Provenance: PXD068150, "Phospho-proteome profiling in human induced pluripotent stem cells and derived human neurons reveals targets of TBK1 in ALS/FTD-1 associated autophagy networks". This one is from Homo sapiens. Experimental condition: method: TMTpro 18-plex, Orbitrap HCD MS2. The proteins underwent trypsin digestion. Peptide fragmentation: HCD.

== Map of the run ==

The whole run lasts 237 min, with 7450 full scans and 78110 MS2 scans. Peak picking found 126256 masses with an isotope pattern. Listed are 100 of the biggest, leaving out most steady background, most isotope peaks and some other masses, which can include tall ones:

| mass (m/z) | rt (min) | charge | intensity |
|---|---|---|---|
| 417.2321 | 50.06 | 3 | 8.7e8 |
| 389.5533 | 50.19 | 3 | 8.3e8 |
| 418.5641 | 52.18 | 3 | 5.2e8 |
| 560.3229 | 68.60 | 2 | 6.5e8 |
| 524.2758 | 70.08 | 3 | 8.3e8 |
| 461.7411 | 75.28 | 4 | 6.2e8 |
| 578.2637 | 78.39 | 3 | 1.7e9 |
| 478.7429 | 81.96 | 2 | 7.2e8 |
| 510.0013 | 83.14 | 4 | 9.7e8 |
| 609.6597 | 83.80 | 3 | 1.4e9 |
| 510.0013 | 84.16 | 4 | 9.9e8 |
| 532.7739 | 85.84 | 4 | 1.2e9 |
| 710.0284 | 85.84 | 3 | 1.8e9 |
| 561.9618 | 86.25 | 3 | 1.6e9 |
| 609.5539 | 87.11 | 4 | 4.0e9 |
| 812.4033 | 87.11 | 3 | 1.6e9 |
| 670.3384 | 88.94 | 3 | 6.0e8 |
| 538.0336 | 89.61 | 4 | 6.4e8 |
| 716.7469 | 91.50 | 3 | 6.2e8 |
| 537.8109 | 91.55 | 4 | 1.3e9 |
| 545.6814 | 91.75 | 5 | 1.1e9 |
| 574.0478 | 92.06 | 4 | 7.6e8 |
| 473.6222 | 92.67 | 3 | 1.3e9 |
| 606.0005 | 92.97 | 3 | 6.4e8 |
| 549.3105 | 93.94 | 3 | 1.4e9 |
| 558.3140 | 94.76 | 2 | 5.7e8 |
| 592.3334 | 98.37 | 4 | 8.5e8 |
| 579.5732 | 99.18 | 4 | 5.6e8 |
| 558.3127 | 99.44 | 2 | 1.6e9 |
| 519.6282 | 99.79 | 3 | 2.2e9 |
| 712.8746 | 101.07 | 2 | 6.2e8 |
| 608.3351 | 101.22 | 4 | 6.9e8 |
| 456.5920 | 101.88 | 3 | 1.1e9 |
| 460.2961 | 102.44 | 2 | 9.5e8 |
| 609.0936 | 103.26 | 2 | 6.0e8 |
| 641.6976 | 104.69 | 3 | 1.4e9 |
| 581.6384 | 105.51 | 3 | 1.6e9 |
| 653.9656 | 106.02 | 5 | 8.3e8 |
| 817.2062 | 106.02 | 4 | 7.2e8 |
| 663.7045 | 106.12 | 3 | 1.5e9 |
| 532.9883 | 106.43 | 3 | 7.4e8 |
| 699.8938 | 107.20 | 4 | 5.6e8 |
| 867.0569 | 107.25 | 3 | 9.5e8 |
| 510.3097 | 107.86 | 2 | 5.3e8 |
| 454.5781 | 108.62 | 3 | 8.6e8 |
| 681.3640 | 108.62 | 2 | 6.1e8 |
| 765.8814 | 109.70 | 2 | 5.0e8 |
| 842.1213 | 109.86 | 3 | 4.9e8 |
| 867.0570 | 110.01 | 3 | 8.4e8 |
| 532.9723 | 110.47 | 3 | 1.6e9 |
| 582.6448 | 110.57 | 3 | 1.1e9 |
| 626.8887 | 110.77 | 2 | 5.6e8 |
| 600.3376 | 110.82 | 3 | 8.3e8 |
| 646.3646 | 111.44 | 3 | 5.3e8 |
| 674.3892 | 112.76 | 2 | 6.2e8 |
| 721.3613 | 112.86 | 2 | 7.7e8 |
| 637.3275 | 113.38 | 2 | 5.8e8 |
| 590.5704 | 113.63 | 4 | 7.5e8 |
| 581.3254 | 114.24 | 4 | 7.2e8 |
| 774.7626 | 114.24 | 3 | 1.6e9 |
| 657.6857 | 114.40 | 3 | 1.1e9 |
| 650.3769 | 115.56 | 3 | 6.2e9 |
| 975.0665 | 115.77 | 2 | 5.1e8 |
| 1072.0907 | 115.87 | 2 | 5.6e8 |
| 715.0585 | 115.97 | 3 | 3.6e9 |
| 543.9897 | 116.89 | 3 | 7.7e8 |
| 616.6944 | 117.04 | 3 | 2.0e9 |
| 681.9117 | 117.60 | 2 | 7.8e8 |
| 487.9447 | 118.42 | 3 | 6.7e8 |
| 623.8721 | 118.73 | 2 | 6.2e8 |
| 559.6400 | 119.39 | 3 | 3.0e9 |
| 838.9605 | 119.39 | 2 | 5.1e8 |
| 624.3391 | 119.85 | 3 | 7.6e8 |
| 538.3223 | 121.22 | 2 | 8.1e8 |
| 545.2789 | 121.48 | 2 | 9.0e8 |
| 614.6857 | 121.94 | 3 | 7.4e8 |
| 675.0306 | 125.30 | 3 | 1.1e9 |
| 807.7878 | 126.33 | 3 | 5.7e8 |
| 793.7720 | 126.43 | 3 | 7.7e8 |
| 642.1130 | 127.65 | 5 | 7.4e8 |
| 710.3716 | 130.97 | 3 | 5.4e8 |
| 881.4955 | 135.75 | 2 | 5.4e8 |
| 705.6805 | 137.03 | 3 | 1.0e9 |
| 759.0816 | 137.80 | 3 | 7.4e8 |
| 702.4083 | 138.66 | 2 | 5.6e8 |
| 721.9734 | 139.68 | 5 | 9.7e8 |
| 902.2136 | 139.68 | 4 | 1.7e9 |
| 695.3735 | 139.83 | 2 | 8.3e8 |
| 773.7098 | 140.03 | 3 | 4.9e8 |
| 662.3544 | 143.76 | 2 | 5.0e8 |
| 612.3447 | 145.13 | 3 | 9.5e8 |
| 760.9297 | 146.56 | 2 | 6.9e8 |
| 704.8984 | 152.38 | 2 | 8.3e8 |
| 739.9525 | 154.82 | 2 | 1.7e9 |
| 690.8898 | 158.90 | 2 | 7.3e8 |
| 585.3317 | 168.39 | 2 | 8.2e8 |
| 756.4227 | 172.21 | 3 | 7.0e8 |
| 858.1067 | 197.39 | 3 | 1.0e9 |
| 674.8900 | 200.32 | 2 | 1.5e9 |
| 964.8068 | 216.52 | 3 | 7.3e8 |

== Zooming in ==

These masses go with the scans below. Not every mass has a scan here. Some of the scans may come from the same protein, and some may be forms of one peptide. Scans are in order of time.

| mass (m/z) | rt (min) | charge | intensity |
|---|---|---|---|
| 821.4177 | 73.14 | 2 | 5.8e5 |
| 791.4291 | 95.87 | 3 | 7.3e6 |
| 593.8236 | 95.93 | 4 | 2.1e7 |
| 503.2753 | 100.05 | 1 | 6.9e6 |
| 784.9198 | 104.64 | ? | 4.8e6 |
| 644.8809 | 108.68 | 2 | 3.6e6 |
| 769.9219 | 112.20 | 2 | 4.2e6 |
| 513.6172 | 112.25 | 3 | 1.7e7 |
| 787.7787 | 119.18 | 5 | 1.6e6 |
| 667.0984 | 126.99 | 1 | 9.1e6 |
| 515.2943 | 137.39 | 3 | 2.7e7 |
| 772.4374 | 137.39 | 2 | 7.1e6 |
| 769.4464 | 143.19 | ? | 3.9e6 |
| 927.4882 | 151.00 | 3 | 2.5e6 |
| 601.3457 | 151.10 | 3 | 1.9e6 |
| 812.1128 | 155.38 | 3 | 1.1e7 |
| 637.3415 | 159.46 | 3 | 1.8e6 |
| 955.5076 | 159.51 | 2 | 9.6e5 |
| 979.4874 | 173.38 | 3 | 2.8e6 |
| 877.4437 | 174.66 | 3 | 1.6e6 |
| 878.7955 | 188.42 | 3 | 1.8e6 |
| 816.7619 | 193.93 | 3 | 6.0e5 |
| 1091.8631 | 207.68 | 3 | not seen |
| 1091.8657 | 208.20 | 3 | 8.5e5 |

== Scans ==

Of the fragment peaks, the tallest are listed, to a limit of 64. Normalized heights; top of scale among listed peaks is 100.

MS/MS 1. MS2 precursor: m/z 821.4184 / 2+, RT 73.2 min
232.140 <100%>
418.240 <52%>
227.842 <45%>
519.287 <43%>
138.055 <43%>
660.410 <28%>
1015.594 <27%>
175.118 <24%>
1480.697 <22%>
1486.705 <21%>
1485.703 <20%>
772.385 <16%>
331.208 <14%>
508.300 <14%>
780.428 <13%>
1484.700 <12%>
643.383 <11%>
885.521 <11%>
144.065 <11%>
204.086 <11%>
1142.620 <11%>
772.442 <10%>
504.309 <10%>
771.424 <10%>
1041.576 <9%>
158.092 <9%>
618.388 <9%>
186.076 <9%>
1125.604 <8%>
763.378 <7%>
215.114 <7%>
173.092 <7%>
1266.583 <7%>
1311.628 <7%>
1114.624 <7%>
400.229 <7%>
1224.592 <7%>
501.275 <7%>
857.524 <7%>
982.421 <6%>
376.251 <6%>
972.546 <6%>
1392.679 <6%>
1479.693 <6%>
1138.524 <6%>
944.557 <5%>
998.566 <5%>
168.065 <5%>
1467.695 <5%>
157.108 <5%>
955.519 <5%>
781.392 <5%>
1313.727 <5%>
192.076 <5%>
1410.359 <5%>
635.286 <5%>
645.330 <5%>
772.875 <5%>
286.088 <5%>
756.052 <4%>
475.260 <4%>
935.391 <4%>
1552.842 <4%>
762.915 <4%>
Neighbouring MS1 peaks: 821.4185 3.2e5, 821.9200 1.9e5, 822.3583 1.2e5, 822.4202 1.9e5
Labelled peaks: y1 (175.118); y2 (232.140); y3 (331.208); y4 (418.240); y5 (519.287); y9 (982.421); y10 (1138.524); y11 (1266.583); b1 (376.251); b2 (504.309); b3 (660.410); b5 (885.521); b6 (972.546); b8 (1224.592); b9 (1311.628); y1-H2O (157.108); y1-NH3 (158.092); y2-NH3 (215.114); y4-H2O (400.229); y5-H2O (501.275); b3-NH3 (643.383); b6-NH3 (955.519); b10-H2O (1392.679); a5 (857.524); a6 (944.557)
Candidates, best first: {"[TMTpro]-AQRPQSC[Trioxidation]TSVGR": "90%"}

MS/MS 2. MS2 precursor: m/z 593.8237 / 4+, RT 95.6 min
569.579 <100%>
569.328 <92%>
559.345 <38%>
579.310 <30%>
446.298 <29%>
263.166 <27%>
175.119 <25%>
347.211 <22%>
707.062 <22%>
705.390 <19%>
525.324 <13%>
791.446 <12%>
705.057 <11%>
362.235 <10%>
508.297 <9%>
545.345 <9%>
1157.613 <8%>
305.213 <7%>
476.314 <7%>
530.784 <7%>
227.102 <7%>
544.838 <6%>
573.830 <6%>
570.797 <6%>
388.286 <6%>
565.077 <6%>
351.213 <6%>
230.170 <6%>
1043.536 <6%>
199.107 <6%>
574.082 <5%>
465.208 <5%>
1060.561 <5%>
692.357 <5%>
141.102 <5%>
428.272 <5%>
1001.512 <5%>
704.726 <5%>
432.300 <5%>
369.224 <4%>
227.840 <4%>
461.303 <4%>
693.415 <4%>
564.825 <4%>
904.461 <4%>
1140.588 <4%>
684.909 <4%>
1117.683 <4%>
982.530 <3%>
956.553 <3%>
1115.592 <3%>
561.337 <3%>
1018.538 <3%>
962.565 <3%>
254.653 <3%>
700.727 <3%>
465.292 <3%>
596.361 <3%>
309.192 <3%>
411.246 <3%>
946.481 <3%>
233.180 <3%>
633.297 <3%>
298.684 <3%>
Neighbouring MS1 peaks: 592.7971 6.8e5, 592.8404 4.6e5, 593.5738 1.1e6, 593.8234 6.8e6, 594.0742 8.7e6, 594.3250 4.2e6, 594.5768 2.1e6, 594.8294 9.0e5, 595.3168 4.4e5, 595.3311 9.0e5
Labelled peaks: y1 (175.119); y3 (428.272); y4 (525.324); y4++ (263.166); y5 (596.361); y5++ (298.684); y6 (693.415); y6++ (347.211); b1 (362.235); b3++ (446.298); b5 (1117.683); b5++ (559.345); b8++ (684.909); y3-NH3 (411.246); y4-NH3 (508.297); y4-NH3++ (254.653); y11-H3PO4 (1060.561); y11-H3PO4++ (530.784); y12-H3PO4 (1157.613); y12-H3PO4++ (579.310); y14-H3PO4++ (692.357); b11-H3PO4++ (791.446); precursor-H3PO4++++ (569.328); PE-CO internal (199.107); PE internal (227.102); PPR internal (351.213); tag ion (305.213); precursor-H3PO4++++ M+1 (569.579)
Candidates, best first: {"[TMTpro]-GPK[TMTpro]PEPPGSGS[Phospho]PAPPRR": "80%", "[TMTpro]-GPK[TMTpro]PEPPGS[Phospho]GSPAPPRR": "20%"}
Positional isomers that this scan does not fully resolve.

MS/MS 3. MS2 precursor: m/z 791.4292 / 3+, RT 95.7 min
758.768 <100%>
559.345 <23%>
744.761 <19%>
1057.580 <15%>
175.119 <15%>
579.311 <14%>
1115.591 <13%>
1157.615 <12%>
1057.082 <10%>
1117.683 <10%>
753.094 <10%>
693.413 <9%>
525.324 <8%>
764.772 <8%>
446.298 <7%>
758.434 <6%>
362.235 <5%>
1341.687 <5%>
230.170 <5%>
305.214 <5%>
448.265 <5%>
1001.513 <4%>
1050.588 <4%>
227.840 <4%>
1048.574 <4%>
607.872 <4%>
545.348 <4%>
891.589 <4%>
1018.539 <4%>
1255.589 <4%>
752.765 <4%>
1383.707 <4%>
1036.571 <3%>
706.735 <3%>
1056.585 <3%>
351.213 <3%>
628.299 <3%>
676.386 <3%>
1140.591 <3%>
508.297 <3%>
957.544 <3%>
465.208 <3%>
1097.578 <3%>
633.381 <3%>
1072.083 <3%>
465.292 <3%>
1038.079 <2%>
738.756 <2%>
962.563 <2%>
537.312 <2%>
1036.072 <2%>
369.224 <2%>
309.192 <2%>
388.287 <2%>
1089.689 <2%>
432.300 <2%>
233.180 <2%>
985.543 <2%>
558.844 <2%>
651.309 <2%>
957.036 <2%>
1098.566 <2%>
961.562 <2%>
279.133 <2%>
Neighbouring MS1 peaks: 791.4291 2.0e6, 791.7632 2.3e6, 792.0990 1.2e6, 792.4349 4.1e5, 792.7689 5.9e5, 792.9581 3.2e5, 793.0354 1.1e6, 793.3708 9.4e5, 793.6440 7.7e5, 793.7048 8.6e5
Labelled peaks: y1 (175.119); y4 (525.324); y6 (693.413); y12 (1255.589); y12++ (628.299); b1 (362.235); b3 (891.589); b3++ (446.298); b5 (1117.683); b5++ (559.345); b6++ (607.872); y4-NH3 (508.297); y6-NH3 (676.386); y12-H3PO4 (1157.615); y12-H3PO4++ (579.311); y14-H3PO4 (1383.707); y16-H3PO4++ (957.036); b16-H3PO4++ (1050.588); a5 (1089.689); precursor-H3PO4+++ (758.768); PPR internal (351.213); tag ion (305.214); y16-H3PO4++ M+1 (957.544)
Candidates, best first: {"[TMTpro]-GPK[TMTpro]PEPPGSGS[Phospho]PAPPRR": "75%", "[TMTpro]-GPK[TMTpro]PEPPGS[Phospho]GSPAPPRR": "10%"}
Positional isomers that this scan does not fully resolve.

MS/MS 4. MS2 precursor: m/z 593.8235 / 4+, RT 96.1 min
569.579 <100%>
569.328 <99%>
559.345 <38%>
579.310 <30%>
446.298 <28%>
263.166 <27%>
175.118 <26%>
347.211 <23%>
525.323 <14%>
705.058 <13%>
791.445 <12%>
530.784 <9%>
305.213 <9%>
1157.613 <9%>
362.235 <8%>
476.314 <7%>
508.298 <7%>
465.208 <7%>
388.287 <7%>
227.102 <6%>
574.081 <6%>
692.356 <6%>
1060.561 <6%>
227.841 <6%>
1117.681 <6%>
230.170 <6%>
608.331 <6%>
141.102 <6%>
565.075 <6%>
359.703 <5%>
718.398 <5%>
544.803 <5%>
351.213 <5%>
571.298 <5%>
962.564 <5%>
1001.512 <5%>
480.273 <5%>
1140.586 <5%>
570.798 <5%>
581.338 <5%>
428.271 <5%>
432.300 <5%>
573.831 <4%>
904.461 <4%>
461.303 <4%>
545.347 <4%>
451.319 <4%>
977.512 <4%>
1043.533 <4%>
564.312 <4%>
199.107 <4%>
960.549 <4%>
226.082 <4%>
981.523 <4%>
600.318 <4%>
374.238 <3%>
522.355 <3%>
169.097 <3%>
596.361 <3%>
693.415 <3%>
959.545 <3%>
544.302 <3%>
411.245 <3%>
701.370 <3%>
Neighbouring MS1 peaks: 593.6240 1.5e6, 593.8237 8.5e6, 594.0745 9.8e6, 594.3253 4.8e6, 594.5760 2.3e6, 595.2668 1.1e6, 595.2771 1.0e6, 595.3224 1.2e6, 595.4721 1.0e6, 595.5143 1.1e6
Labelled peaks: y1 (175.118); y3 (428.271); y4 (525.323); y4++ (263.166); y5 (596.361); y6 (693.415); y6++ (347.211); b1 (362.235); b3++ (446.298); b5 (1117.681); b5++ (559.345); y3-NH3 (411.245); y4-NH3 (508.298); y11-H3PO4 (1060.561); y11-H3PO4++ (530.784); y12-H3PO4 (1157.613); y12-H3PO4++ (579.310); y14-H3PO4++ (692.356); b11-H3PO4++ (791.445); precursor-H3PO4++++ (569.328); PA-CO internal (141.102); PA internal (169.097); PE-CO internal (199.107); PE internal (227.102); PPR internal (351.213); tag ion (305.213); precursor-H3PO4++++ M+1 (569.579)
Candidates, best first: {"[TMTpro]-GPK[TMTpro]PEPPGSGS[Phospho]PAPPRR": "75%", "[TMTpro]-GPK[TMTpro]PEPPGS[Phospho]GSPAPPRR": "20%"}
Positional isomers that this scan does not fully resolve.

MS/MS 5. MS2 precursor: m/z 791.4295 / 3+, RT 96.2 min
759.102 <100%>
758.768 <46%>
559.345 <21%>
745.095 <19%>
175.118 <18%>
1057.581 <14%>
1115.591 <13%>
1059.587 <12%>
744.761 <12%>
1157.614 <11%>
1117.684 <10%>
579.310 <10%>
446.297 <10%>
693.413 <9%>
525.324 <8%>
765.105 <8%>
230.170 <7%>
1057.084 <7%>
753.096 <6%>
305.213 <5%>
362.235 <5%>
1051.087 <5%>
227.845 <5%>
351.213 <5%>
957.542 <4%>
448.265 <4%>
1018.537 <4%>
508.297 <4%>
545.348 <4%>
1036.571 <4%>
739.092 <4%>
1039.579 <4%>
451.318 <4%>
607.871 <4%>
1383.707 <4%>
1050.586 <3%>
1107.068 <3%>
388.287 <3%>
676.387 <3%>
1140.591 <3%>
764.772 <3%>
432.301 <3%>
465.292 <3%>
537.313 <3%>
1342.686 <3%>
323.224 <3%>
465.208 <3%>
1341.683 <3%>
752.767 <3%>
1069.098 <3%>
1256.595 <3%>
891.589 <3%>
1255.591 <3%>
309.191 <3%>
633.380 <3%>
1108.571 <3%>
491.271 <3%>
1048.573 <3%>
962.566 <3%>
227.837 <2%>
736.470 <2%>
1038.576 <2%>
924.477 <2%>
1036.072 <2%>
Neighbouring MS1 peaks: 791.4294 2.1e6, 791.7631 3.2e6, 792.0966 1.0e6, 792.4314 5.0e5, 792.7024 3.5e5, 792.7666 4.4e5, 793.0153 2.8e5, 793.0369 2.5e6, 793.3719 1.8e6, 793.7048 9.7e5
Labelled peaks: y1 (175.118); y4 (525.324); y6 (693.413); y12 (1255.591); b1 (362.235); b3 (891.589); b3++ (446.297); b5 (1117.684); b5++ (559.345); b6++ (607.871); b13++ (924.477); y4-NH3 (508.297); y6-NH3 (676.387); y12-H3PO4 (1157.614); y12-H3PO4++ (579.310); y14-H3PO4 (1383.707); b16-H3PO4++ (1050.586); precursor-H3PO4+++ (758.768); PPR internal (351.213); tag ion (305.213); precursor-H3PO4+++ M+1 (759.102); b16-H3PO4++ M+1 (1051.087); y12 M+1 (1256.595)
Candidates, best first: {"[TMTpro]-GPK[TMTpro]PEPPGSGS[Phospho]PAPPRR": "75%", "[TMTpro]-GPK[TMTpro]PEPPGS[Phospho]GSPAPPRR": "10%"}
Positional isomers that this scan does not fully resolve.

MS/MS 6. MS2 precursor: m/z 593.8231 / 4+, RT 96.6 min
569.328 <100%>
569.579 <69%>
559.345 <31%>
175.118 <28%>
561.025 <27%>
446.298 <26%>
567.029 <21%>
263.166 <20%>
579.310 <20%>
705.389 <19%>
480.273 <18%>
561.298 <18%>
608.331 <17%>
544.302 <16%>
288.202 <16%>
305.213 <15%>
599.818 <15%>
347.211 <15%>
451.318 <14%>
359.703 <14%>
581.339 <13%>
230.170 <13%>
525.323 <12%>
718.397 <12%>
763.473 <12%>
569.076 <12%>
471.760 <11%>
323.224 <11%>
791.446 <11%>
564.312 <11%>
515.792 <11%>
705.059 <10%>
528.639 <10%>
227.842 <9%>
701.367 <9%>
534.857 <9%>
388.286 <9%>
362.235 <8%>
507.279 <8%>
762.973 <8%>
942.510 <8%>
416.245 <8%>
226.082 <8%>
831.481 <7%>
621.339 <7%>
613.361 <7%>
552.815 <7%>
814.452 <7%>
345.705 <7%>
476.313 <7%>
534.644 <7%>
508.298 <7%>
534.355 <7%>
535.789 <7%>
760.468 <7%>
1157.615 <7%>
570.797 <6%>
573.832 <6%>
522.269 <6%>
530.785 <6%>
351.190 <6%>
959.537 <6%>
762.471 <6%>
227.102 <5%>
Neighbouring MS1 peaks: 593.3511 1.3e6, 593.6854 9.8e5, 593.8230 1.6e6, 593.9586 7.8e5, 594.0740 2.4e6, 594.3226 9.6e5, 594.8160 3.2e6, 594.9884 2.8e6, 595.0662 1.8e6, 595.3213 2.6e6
Labelled peaks: y1 (175.118); y4 (525.323); y4++ (263.166); y6++ (347.211); b1 (362.235); b3++ (446.298); b5++ (559.345); y4-NH3 (508.298); y11-H3PO4++ (530.785); y12-H3PO4 (1157.615); y12-H3PO4++ (579.310); b11-H3PO4++ (791.446); precursor-H3PO4++++ (569.328); tag ion (305.213); precursor-H3PO4++++ M+1 (569.579)
Candidates, best first: {"[TMTpro]-GPK[TMTpro]PEPPGSGS[Phospho]PAPPRR": "75%", "[TMTpro]-GPK[TMTpro]PEPPGS[Phospho]GSPAPPRR": "15%"}
Positional isomers that this scan does not fully resolve.

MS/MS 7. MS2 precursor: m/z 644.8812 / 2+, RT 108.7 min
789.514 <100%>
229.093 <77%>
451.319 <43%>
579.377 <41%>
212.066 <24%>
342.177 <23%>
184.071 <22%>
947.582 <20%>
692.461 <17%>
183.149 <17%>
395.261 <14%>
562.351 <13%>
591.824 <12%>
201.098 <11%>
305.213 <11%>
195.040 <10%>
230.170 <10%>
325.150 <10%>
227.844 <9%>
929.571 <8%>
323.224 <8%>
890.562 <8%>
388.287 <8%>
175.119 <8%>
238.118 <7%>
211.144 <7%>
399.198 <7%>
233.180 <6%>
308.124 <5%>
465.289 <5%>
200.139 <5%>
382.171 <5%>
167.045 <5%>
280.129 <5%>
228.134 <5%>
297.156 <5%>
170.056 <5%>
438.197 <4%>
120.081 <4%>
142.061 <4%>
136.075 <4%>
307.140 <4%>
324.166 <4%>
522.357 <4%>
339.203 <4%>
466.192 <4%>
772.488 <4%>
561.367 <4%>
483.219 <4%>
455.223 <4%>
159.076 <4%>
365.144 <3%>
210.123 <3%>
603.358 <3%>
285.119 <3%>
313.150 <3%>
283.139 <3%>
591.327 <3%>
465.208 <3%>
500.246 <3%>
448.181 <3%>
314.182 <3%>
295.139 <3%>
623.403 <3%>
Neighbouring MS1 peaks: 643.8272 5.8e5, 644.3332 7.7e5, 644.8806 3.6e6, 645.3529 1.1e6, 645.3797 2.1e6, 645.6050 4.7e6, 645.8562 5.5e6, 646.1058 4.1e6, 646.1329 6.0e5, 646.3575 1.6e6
Labelled peaks: y1 (451.319); y2 (579.377); y3 (692.461); y4 (789.514); y4++ (395.261); y5 (890.562); y6 (947.582); b2 (229.093); b3 (342.177); b4 (399.198); b5 (500.246); y2-H2O (561.367); y2-NH3 (562.351); y4-NH3 (772.488); y6-H2O (929.571); y6-H2O++ (465.289); b2-NH3 (212.066); b3-H2O (324.166); b3-NH3 (325.150); b4-NH3 (382.171); b5-NH3 (483.219); a2 (201.098); a3 (314.182); GT internal (159.076); PL-CO internal (183.149); NL-CO internal (200.139); PL internal (211.144); NL internal (228.134); PLQ internal (339.203); tag ion (305.213)
Candidates, best first: {"NNLGTPLQK[TMTpro]": "99%"}

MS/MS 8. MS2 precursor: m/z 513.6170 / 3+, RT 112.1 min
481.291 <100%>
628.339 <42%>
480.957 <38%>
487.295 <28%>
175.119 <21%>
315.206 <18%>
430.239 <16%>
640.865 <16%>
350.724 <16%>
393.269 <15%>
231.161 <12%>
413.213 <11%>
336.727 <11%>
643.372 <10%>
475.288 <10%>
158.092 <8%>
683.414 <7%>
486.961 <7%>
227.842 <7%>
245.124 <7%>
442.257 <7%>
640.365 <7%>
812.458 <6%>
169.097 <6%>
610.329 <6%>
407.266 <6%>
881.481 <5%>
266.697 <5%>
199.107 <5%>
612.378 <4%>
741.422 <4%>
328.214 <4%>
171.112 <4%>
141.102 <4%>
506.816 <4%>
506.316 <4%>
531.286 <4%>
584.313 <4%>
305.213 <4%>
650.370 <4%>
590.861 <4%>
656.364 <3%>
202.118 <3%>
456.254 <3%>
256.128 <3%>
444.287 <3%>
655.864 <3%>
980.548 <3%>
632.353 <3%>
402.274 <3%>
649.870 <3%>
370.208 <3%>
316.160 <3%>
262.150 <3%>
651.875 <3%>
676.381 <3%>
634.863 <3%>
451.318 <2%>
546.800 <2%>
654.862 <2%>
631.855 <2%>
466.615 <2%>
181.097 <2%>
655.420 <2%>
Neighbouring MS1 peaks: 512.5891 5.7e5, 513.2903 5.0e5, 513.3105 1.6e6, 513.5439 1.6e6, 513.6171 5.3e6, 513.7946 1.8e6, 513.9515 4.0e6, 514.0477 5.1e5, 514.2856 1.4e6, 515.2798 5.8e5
Labelled peaks: y1 (175.119); y2 (262.150); y4 (430.239); y5 (531.286); y6 (628.339); y7 (741.422); y8 (812.458); b1++ (231.161); b5++ (456.254); y1-NH3 (158.092); y2-NH3 (245.124); y3-NH3 (316.160); y4-NH3 (413.213); y6-H2O (610.329); y9-H3PO4 (881.481); y10-H3PO4 (980.548); b3-H3PO4++ (315.206); b4-H3PO4++ (350.724); b5-H3PO4++ (407.266); b7-H3PO4++ (506.316); precursor-H3PO4+++ (480.957); PA-CO internal (141.102); PA internal (169.097); PT-CO internal (171.112); PT-H2O internal (181.097); PT internal (199.107); PAS internal (256.128); tag ion (305.213); b7-H3PO4++ M+1 (506.816)
Candidates, best first: {"[TMTpro]-RVS[Phospho]ALPTPASR": "99%"}

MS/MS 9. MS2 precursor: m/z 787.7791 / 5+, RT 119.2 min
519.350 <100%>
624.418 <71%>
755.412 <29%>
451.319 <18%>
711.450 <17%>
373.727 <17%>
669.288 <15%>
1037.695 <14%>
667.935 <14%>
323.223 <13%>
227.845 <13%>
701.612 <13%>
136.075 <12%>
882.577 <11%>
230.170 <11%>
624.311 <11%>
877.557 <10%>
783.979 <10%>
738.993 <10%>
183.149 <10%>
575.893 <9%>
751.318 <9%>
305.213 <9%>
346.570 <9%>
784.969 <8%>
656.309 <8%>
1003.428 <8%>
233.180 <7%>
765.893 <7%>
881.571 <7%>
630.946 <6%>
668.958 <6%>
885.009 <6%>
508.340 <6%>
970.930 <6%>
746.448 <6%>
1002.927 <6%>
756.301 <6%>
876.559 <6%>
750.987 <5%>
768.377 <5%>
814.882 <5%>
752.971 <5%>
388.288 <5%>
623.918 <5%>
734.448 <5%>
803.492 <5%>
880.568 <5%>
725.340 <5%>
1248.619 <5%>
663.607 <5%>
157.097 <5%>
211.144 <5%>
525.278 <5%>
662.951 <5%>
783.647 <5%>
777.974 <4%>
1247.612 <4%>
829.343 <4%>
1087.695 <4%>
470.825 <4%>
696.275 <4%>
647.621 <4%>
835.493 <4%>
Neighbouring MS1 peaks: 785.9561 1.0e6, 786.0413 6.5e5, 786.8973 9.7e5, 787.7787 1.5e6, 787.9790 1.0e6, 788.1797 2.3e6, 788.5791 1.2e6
Labelled peaks: y1 (451.319); y3++ (470.825); y4 (1037.695); y4++ (519.350); y4+++ (346.570); y5++ (575.893); y6++ (624.418); y7++ (667.935); y8++ (711.450); y9++ (784.969); y10++ (835.493); b4 (746.448); b4++ (373.727); b7++ (525.278); b9++ (656.309); b15+++ (701.612); y9-CH4SO++ (752.971); y10-CH4SO++ (803.492); b9-CH4SO (1247.612); b15-H3PO4++ (1002.927); PL-CO internal (183.149); PL internal (211.144); immonium Y (136.075); tag ion (305.213); b15-H3PO4++ M+1 (1003.428); b9-CH4SO M+1 (1248.619)
Candidates, best first: {"[TMTpro]-GRLDSSEM[Oxidation]DHS[Phospho]ENEDYTM[Oxidation]SSPLPGK[TMTpro]K[TMTpro]": "90%"}

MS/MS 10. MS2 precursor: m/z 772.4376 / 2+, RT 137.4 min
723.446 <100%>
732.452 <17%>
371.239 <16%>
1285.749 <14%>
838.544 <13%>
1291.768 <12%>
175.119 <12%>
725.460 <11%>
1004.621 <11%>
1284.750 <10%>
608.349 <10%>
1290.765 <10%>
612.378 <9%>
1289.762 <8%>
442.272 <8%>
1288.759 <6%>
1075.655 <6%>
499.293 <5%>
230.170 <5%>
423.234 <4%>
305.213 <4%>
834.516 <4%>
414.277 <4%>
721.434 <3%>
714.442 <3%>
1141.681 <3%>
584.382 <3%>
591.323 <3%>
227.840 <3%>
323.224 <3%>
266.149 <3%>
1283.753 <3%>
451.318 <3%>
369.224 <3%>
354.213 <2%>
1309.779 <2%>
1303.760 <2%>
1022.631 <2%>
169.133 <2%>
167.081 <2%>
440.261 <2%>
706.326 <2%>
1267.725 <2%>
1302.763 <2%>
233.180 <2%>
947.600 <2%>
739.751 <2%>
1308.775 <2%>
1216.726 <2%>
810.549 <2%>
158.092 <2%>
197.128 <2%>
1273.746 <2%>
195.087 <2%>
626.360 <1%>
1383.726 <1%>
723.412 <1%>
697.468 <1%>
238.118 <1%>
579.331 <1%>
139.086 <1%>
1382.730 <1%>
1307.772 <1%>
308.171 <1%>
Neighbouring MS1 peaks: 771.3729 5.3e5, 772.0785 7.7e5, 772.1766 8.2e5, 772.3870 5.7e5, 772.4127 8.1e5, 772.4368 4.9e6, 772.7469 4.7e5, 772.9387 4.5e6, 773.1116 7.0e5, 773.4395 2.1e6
Labelled peaks: y1 (175.119); y3 (371.239); y6 (706.326); b1 (442.272); b2 (499.293); b3 (612.378); b4 (725.460); b5 (838.544); y1-NH3 (158.092); y3-NH3 (354.213); y4-H3PO4 (440.261); y6-H3PO4 (608.349); y7-H3PO4 (721.434); y8-H3PO4 (834.516); y9-H3PO4 (947.600); y10-H3PO4 (1004.621); b8-H3PO4 (1075.655); a1 (414.277); a3 (584.382); a4 (697.468); a5 (810.549); precursor-H3PO4++ (723.446); PV-CO internal (169.133); PV internal (197.128); tag ion (305.213)
Candidates, best first: {"[TMTpro]-HGLLLPAS[Phospho]PVR": "99%"}

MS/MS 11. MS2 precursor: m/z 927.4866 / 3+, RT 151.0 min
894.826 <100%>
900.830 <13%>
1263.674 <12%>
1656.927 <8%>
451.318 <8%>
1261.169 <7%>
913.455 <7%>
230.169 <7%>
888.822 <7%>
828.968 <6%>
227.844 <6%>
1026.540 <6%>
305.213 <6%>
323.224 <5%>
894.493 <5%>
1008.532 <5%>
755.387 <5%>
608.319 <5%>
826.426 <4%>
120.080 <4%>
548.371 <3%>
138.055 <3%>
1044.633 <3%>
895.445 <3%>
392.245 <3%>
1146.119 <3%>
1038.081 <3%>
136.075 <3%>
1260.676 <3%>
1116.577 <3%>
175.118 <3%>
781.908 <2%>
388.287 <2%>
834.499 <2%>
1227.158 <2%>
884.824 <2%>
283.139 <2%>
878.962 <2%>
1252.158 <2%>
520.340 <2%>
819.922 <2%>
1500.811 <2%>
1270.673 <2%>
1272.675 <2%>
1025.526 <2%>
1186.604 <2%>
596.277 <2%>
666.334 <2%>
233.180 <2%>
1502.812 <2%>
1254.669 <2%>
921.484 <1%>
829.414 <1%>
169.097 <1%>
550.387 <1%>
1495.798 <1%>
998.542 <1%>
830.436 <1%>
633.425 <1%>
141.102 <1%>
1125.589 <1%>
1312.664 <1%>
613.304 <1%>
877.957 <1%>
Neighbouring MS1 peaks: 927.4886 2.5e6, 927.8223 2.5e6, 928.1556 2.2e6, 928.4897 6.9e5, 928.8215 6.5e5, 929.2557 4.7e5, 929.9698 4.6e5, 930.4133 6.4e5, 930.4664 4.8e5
Labelled peaks: y1 (451.318); y13++ (877.957); b1 (392.245); b3 (608.319); b4 (755.387); b5 (826.426); b6 (913.455); b7 (1026.540); b13++ (819.922); b17++ (1025.526); y2-H3PO4 (520.340); y3-H3PO4 (633.425); y5-H3PO4 (834.499); y7-H3PO4 (1044.633); y7-NH3 (1125.589); y13-H3PO4 (1656.927); y13-H3PO4++ (828.968); y17-H3PO4++ (1038.081); y19-H3PO4++ (1146.119); b6-H2O (895.445); b7-H2O (1008.532); b19-H3PO4++ (1116.577); a7 (998.542); precursor-H3PO4+++ (894.826); precursor-H2O+++ (921.484); PA-CO internal (141.102); PA internal (169.097); PAN internal (283.139); PANSSR internal (613.304); immonium F (120.080); tag ion (305.213)
Candidates, best first: {"[TMTpro]-SSEFASIPANSSRPLSNIS[Phospho]K[TMTpro]": "98%"}

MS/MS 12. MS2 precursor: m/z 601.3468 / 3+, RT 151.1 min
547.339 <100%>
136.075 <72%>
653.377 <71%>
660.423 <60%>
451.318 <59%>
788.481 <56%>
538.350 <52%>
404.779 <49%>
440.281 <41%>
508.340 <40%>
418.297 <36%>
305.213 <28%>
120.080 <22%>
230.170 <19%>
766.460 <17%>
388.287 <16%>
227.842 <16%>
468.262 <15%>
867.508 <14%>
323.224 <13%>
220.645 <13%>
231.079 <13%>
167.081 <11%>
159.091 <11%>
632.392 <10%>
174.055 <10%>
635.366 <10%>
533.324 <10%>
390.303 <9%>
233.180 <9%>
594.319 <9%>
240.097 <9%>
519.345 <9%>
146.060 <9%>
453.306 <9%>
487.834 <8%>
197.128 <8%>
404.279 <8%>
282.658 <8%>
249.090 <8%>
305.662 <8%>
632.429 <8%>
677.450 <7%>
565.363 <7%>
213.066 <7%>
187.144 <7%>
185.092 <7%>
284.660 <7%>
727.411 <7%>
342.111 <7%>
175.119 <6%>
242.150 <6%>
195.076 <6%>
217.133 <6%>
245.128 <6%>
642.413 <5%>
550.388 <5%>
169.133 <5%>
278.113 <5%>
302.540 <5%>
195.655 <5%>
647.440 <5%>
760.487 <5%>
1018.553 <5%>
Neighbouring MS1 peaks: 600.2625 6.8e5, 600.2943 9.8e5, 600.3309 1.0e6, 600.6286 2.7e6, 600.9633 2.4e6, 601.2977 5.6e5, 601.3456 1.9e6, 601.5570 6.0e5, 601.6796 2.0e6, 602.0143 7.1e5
Labelled peaks: y1 (451.318); y2 (538.350); y3 (653.377); y4 (766.460); y5 (867.508); b1 (418.297); b2 (547.339); b3 (660.423); b4 (788.481); y3-H2O (635.366); b3-H2O (642.413); b6-H2O (1018.553); a1 (390.303); a2 (519.345); a3 (632.429); a4 (760.487); M[Oxidation]T-H2O internal (231.079); LQ internal (242.150); M[Oxidation]T internal (249.090); tag ion (305.213)
Candidates, best first: {"[TMTpro]-IELQM[Oxidation]TLDSK[TMTpro]": "99%"}

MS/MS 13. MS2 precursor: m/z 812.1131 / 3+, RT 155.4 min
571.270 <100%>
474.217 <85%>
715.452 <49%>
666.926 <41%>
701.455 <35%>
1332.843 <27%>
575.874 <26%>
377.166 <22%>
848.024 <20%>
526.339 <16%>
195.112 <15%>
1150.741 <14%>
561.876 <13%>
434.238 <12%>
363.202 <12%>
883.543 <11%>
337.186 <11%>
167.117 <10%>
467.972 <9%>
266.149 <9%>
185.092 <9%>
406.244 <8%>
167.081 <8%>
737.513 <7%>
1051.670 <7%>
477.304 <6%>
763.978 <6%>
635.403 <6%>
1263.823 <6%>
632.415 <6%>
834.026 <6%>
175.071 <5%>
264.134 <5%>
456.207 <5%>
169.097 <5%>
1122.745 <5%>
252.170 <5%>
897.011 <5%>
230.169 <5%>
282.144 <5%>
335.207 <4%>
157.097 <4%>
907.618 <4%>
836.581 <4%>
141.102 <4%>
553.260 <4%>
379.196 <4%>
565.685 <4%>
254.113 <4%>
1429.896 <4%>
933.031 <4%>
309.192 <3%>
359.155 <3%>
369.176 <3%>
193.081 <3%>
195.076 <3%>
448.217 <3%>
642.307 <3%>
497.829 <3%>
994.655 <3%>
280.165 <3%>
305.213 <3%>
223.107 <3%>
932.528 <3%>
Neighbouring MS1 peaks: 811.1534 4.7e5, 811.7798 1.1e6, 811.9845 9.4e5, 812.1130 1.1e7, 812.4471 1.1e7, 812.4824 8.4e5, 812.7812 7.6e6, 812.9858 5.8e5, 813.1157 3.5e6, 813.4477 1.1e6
Labelled peaks: y2 (193.081); y4 (377.166); y5 (474.217); y6 (571.270); y7 (642.307); b1 (737.513); b2 (836.581); b3 (907.618); b4 (994.655); b4++ (497.829); b5 (1051.670); b5++ (526.339); b6 (1150.741); b6++ (575.874); b7 (1263.823); b7++ (632.415); b12++ (897.011); b13++ (932.528); y2-H2O (175.071); y4-H2O (359.155); y5-H2O (456.207); y6-H2O (553.260); b8-H3PO4 (1332.843); b8-H3PO4++ (666.926); b9-H3PO4 (1429.896); b9-H3PO4++ (715.452); b10-H3PO4++ (763.978); b12-H3PO4++ (848.024); b13-H3PO4++ (883.543); a6 (1122.745); PA-CO internal (141.102); GV internal (157.097); PS-H2O internal (167.081); PP-CO internal (167.117); PA internal (169.097); PS internal (185.092); PP internal (195.112); PPS-H2O internal (264.134); PPA internal (266.149); PPS internal (282.144); PPAA internal (337.186); PPPA internal (363.202); PPSS internal (369.176); PPPS internal (379.196); PPPAA internal (434.238); tag ion (305.213); b13++ M+1 (933.031)
Candidates, best first: {"[TMTpro]-K[TMTpro]VASGVLS[Phospho]PPPAAPPPSSS": "99%"}

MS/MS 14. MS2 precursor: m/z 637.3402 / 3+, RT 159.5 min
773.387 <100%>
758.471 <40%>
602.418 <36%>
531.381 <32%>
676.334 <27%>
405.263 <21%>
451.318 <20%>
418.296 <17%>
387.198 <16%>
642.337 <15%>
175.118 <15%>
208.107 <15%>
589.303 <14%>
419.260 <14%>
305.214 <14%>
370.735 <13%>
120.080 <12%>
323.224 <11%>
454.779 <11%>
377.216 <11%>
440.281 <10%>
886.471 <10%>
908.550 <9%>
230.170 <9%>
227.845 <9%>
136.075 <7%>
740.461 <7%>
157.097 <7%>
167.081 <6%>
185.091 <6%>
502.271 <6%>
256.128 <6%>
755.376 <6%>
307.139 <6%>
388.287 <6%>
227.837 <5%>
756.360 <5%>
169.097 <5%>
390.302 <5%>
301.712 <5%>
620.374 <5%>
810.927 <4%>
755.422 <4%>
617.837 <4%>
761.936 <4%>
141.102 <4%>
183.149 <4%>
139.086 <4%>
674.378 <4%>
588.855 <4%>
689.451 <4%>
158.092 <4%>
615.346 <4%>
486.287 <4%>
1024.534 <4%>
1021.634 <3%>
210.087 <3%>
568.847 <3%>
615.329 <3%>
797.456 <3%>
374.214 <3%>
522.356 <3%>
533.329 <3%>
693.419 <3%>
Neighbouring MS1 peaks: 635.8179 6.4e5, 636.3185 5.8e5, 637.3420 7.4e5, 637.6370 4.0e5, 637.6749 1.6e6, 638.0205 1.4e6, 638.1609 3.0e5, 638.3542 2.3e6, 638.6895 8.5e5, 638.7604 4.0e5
Labelled peaks: y1 (175.118); y3 (374.214); y5 (502.271); y6 (589.303); y7 (676.334); y8 (773.387); y8++ (387.198); y9 (886.471); b1 (418.296); b2 (531.381); b3 (602.418); b4 (689.451); b7 (1024.534); y1-NH3 (158.092); y8-H2O (755.376); y8-NH3 (756.360); b5-H3PO4 (758.471); a1 (390.302); PA-CO internal (141.102); PS-CO internal (157.097); PS-H2O internal (167.081); PA internal (169.097); PS internal (185.091); tag ion (305.214)
Candidates, best first: {"[TMTpro]-LLASS[Phospho]PALPSSGAQAR": "98%"}

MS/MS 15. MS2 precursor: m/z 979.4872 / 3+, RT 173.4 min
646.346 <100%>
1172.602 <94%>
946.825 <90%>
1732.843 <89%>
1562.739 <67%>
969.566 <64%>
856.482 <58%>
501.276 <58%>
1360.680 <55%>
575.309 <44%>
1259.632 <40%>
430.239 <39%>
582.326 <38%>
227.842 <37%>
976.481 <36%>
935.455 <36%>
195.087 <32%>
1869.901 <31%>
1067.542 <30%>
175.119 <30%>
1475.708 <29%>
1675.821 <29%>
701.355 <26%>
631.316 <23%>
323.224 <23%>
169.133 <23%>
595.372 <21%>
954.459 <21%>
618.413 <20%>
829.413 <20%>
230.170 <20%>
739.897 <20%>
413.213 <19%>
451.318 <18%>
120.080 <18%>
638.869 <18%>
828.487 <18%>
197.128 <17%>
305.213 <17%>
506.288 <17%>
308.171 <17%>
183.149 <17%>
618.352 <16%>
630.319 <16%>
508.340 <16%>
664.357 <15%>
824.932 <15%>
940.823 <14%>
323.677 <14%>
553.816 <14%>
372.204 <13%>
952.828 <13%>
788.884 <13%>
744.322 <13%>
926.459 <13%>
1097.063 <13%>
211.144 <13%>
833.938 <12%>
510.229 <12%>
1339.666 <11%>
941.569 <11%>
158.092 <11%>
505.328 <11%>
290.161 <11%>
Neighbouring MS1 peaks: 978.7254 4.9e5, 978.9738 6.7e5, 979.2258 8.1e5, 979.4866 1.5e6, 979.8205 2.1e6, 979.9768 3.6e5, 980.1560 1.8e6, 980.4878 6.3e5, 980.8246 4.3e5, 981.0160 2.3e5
Labelled peaks: y1 (175.119); y4 (430.239); y5 (501.276); y6 (630.319); y7 (701.355); y8 (829.413); y9 (976.481); y11 (1172.602); y12 (1259.632); y13 (1360.680); y14 (1475.708); y15 (1562.739); y16 (1675.821); y17 (1732.843); y18 (1869.901); y18++ (935.455); y21++ (1097.063); b2 (506.288); b4 (744.322); b6 (954.459); b7 (1067.542); b9++ (631.316); b12++ (788.884); y1-NH3 (158.092); y4-NH3 (413.213); b3-H3PO4 (575.309); b4-H3PO4 (646.346); b6-H3PO4 (856.482); b7-H3PO4 (969.566); b8-H3PO4++ (553.816); b9-H3PO4++ (582.326); b10-H3PO4++ (638.869); b12-H3PO4++ (739.897); b14-H3PO4++ (833.938); a6 (926.459); precursor-H3PO4+++ (946.825); PV-CO internal (169.133); PL-CO internal (183.149); HG internal (195.087); PV internal (197.128); PL internal (211.144); IHG internal (308.171); immonium F (120.080); tag ion (305.213)
Candidates, best first: {"[TMTpro]-SNS[Phospho]APLIHGLSDTSPVFQAEAPSAR": "80%", "[TMTpro]-S[Phospho]NSAPLIHGLSDTSPVFQAEAPSAR": "20%"}
Positional isomers that this scan does not fully resolve.

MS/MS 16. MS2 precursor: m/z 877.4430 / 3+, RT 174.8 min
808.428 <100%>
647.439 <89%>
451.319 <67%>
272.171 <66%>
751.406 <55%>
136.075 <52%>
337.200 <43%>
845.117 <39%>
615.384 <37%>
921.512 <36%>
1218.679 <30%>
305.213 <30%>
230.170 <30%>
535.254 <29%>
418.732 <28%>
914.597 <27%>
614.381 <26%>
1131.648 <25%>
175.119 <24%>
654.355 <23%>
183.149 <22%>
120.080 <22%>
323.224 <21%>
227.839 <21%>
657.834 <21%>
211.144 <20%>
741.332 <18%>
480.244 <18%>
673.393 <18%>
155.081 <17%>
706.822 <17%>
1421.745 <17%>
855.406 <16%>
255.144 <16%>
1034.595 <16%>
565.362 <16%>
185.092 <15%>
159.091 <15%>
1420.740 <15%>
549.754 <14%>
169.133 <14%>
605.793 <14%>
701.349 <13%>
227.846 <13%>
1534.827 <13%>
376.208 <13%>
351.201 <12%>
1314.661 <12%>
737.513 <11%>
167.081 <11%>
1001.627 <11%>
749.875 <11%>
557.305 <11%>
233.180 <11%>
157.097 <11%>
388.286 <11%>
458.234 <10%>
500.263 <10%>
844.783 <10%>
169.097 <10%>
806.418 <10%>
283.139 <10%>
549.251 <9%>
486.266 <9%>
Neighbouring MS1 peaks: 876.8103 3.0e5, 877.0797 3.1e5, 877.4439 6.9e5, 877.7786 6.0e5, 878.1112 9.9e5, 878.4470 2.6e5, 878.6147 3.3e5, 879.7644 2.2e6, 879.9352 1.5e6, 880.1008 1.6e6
Labelled peaks: y1 (175.119); y2 (272.171); y4 (458.234); y5 (557.305); y6 (654.355); y7 (751.406); y7++ (376.208); y8 (808.428); y9 (921.512); y10 (1034.595); y11 (1131.648); y12 (1218.679); y14 (1420.740); b5++ (549.251); b6++ (605.793); b8++ (706.822); b11++ (855.406); y2-NH3 (255.144); b3-H3PO4 (673.393); b3-H3PO4++ (337.200); b4-H3PO4++ (418.732); b5-H3PO4++ (500.263); b8-H3PO4 (1314.661); b8-H3PO4++ (657.834); b9-H3PO4++ (701.349); b9-H2O++ (741.332); b10-H3PO4++ (749.875); b11-H3PO4++ (806.418); precursor-H3PO4+++ (844.783); GP internal (155.081); VG internal (157.097); SP-H2O internal (167.081); PL-CO internal (183.149); SP internal (185.092); PL internal (211.144); GPPV internal (351.201); PPVGE internal (480.244); immonium Y (136.075); tag ion (305.213); y14 M+1 (1421.745)
Candidates, best first: {"[TMTpro]-RET[Phospho]YYLSDSPLLGPPVGEPR": "99%"}

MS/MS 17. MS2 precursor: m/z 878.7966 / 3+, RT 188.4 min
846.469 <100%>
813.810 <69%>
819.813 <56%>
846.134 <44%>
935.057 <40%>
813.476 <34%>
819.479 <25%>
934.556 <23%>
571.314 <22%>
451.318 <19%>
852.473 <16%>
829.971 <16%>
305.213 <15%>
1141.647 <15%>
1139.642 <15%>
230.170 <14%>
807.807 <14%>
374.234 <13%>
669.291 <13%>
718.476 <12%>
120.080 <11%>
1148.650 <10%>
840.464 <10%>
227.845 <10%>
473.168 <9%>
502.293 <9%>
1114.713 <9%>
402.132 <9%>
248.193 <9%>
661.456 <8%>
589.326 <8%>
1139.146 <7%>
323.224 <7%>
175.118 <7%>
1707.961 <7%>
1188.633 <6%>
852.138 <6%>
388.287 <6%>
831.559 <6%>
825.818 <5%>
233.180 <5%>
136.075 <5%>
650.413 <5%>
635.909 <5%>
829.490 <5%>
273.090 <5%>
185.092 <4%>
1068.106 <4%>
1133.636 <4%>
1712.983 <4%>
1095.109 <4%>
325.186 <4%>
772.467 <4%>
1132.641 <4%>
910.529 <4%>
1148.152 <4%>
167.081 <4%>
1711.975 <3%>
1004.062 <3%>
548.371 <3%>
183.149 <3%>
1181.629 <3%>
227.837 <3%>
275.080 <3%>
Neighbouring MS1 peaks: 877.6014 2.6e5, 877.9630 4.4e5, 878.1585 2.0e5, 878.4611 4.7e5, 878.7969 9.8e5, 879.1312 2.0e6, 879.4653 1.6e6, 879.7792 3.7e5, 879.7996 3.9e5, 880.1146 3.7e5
Labelled peaks: y1 (451.318); y3 (661.456); y4 (718.476); y5 (831.559); y8 (1114.713); y9++ (635.909); y11++ (772.467); y12++ (829.490); y14++ (934.556); b2-H3PO4 (502.293); b3-H3PO4 (669.291); precursor-H3PO4+++ (846.134); tag ion (305.213); precursor-H3PO4+++ M+1 (846.469); y14++ M+1 (935.057)
Candidates, best first: {"[TMTpro]-S[Phospho]QS[Phospho]PINC[Carbamidomethyl]IRPSVLGPLK[TMTpro]": "99%"}

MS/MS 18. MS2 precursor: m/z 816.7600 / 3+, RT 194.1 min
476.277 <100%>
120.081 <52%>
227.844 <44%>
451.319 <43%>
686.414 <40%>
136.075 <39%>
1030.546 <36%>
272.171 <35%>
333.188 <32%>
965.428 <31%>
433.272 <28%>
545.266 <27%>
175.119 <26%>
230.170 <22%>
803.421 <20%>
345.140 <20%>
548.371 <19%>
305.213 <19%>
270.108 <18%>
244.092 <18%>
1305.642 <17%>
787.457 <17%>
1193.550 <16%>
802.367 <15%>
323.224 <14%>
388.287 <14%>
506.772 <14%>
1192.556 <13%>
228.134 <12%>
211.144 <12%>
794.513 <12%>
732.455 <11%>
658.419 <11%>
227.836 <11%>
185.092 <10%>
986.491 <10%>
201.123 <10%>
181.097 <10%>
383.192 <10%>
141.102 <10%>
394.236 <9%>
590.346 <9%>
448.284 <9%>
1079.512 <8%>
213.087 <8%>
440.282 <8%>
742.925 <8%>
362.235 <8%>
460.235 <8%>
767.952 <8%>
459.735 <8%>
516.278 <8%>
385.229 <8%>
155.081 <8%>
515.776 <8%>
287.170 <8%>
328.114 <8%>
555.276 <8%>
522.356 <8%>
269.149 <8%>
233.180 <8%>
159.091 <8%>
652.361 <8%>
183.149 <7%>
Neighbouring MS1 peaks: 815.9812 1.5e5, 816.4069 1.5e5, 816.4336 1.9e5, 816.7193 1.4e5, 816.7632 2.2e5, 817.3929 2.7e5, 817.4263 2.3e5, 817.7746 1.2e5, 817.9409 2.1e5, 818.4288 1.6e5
Labelled peaks: y1 (175.119); y3 (333.188); y5 (545.266); y7 (802.367); y8 (965.428); y10 (1192.556); y11 (1305.642); b1 (362.235); b2 (476.277); b4 (686.414); b5 (787.457); b7 (1030.546); a2 (448.284); a4 (658.419); PDG internal (270.108); TQD internal (345.140); PLTQD internal (555.276); immonium Y (136.075); tag ion (305.213); y10 M+1 (1193.550)
Candidates, best first: {"[TMTpro]-GNPLTQDILNLYQEPDGTR": "99%"}

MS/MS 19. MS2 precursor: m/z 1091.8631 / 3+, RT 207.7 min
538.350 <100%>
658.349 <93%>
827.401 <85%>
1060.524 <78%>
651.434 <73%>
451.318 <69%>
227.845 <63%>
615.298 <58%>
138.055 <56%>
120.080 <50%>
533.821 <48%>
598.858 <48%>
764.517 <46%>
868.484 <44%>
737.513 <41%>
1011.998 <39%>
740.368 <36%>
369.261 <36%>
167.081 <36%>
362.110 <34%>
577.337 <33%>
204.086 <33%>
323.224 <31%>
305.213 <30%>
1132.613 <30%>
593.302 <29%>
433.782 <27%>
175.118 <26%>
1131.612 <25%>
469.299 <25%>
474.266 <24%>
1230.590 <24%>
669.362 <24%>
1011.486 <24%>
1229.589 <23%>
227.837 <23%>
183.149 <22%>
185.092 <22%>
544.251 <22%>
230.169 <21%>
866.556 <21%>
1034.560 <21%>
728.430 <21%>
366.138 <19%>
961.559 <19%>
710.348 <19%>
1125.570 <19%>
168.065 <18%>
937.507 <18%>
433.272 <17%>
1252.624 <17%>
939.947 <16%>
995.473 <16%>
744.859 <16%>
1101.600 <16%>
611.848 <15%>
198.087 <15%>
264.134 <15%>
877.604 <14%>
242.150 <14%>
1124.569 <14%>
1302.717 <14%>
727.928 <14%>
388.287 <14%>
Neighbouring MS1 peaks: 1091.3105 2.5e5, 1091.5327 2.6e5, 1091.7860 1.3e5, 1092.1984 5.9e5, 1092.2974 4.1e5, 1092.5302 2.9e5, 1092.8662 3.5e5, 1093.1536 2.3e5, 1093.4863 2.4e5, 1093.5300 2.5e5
Labelled peaks: y1 (175.118); y4 (474.266); y6 (658.349); y8 (868.484); y11 (1229.589); y11++ (615.298); b1 (433.272); b2 (593.302); b3 (740.368); b4 (827.401); b6 (1011.486); b7 (1124.569); b8 (1252.624); y9-H3PO4 (937.507); y10-H3PO4 (1034.560); y11-H3PO4 (1131.612); PPS[Phospho] internal (362.110); immonium F (120.080); tag ion (305.213); b7 M+1 (1125.570); y11-H3PO4 M+1 (1132.613); y11 M+1 (1230.590)
Candidates, best first: {"[TMTpro]-QC[Carbamidomethyl]FSPSLQSFVSSN[Deamidated]GLPPS[Phospho]PIPSPTTR": "90%"}

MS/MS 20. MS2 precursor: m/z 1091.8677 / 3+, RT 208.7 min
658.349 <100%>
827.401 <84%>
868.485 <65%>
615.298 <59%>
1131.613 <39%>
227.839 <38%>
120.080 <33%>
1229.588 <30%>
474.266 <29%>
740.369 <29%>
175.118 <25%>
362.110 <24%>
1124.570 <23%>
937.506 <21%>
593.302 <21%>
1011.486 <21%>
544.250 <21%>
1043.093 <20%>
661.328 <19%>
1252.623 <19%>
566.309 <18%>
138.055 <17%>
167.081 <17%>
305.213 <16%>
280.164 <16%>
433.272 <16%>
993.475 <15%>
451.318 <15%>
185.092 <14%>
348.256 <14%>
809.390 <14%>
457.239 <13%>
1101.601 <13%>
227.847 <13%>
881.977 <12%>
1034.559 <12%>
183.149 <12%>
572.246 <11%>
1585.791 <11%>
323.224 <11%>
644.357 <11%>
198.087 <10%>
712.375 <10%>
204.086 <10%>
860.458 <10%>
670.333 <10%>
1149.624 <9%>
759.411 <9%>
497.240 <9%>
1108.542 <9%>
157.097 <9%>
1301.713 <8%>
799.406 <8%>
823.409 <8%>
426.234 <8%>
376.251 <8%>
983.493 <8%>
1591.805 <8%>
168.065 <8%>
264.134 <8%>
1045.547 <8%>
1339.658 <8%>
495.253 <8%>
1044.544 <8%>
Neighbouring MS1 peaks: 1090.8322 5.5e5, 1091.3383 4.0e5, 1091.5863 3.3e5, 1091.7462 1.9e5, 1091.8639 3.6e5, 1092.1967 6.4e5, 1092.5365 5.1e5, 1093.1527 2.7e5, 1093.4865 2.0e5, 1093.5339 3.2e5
Labelled peaks: y1 (175.118); y4 (474.266); y6 (658.349); y8 (868.485); y11 (1229.588); y11++ (615.298); b1 (433.272); b2 (593.302); b3 (740.369); b4 (827.401); b6 (1011.486); b7 (1124.570); b8 (1252.623); b9 (1339.658); b11 (1585.791); y4-NH3 (457.239); y8-NH3++ (426.234); y9-H3PO4 (937.506); y10-H3PO4 (1034.559); y11-H3PO4 (1131.613); y11-H3PO4++ (566.309); y13-H3PO4 (1301.713); b4-H2O (809.390); b6-H2O (993.475); a3 (712.375); a4 (799.406); a6 (983.493); SP-CO internal (157.097); SP-H2O internal (167.081); SP internal (185.092); PPS[Phospho] internal (362.110); PPS[Phospho]PI internal (572.246); immonium F (120.080); tag ion (305.213)
Candidates, best first: {"[TMTpro]-QC[Carbamidomethyl]FSPSLQSFVSSNGLPPS[Phospho]PIPSPTTR isolated at M+1": "99%"}

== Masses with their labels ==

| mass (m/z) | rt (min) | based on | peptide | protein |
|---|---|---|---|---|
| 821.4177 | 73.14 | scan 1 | [TMTpro]-AQRPQSC[Trioxidation]TSVGR | GTSE1 |
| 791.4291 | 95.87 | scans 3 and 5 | [TMTpro]-GPK[TMTpro]PEPPGSGS[Phospho]PAPPRR (site uncertain) | GPATCH8 |
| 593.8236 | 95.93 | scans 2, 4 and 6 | [TMTpro]-GPK[TMTpro]PEPPGSGS[Phospho]PAPPRR (site uncertain) | GPATCH8 |
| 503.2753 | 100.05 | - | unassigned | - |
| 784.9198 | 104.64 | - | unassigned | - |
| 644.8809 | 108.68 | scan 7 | NNLGTPLQK[TMTpro] | GPATCH8 |
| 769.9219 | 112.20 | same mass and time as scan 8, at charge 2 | [TMTpro]-RVS[Phospho]ALPTPASR | GTSE1 |
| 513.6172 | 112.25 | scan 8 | [TMTpro]-RVS[Phospho]ALPTPASR | GTSE1 |
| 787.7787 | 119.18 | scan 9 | [TMTpro]-GRLDSSEM[Oxidation]DHS[Phospho]ENEDYTM[Oxidation]SSPLPGK[TMTpro]K[TMTpro] | PDS5B |
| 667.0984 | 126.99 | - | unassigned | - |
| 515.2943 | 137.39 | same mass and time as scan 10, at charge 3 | [TMTpro]-HGLLLPAS[Phospho]PVR | PABIR1 |
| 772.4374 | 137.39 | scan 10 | [TMTpro]-HGLLLPAS[Phospho]PVR | PABIR1 |
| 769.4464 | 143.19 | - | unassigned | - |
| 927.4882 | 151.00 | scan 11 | [TMTpro]-SSEFASIPANSSRPLSNIS[Phospho]K[TMTpro] | GTSE1 |
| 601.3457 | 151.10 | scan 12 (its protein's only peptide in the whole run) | [TMTpro]-IELQM[Oxidation]TLDSK[TMTpro] | ROCK2 (rests on one peptide) |
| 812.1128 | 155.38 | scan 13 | [TMTpro]-K[TMTpro]VASGVLS[Phospho]PPPAAPPPSSS | BACC1 |
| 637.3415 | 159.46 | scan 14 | [TMTpro]-LLASS[Phospho]PALPSSGAQAR | GTSE1 |
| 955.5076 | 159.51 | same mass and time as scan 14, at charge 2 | [TMTpro]-LLASS[Phospho]PALPSSGAQAR | GTSE1 |
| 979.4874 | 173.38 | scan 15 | [TMTpro]-SNS[Phospho]APLIHGLSDTSPVFQAEAPSAR (site uncertain) | PABIR1 |
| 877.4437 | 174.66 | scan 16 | [TMTpro]-RET[Phospho]YYLSDSPLLGPPVGEPR | GTSE1 |
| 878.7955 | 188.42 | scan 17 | [TMTpro]-S[Phospho]QS[Phospho]PINC[Carbamidomethyl]IRPSVLGPLK[TMTpro] | PABIR1 |
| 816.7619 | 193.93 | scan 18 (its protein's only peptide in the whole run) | [TMTpro]-GNPLTQDILNLYQEPDGTR | CNOT6 (rests on one peptide) |
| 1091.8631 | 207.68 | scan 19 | [TMTpro]-QC[Carbamidomethyl]FSPSLQSFVSSN[Deamidated]GLPPS[Phospho]PIPSPTTR | PABIR1 |
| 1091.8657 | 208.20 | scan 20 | [TMTpro]-QC[Carbamidomethyl]FSPSLQSFVSSNGLPPS[Phospho]PIPSPTTR isolated at M+1 | PABIR1 |

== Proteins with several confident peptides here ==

- Scans 1, 8, 11, 14 and 16: 5 peptides of G2 and S phase-expressed protein 1 (GTSE1, Q9NYZ3). These scans cover residues 163-198, 353-372, 491-502 and 526-536 of its 739 residues.
- Scans 2, 3, 4, 5, 6 and 7: 2 peptides of G patch domain-containing protein 8 (GPATCH8, Q9UKJ3). These scans cover residues 289-297 and 730-746 of its 1502 residues.
- Scans 10, 15, 17, 19 and 20: 4 peptides of PPP2R1A-PPP2R2A-interacting phosphatase regulator 1 (PABIR1, Q96E09). These scans cover residues 35-59, 69-79, 155-181 and 187-203 of its 287 residues.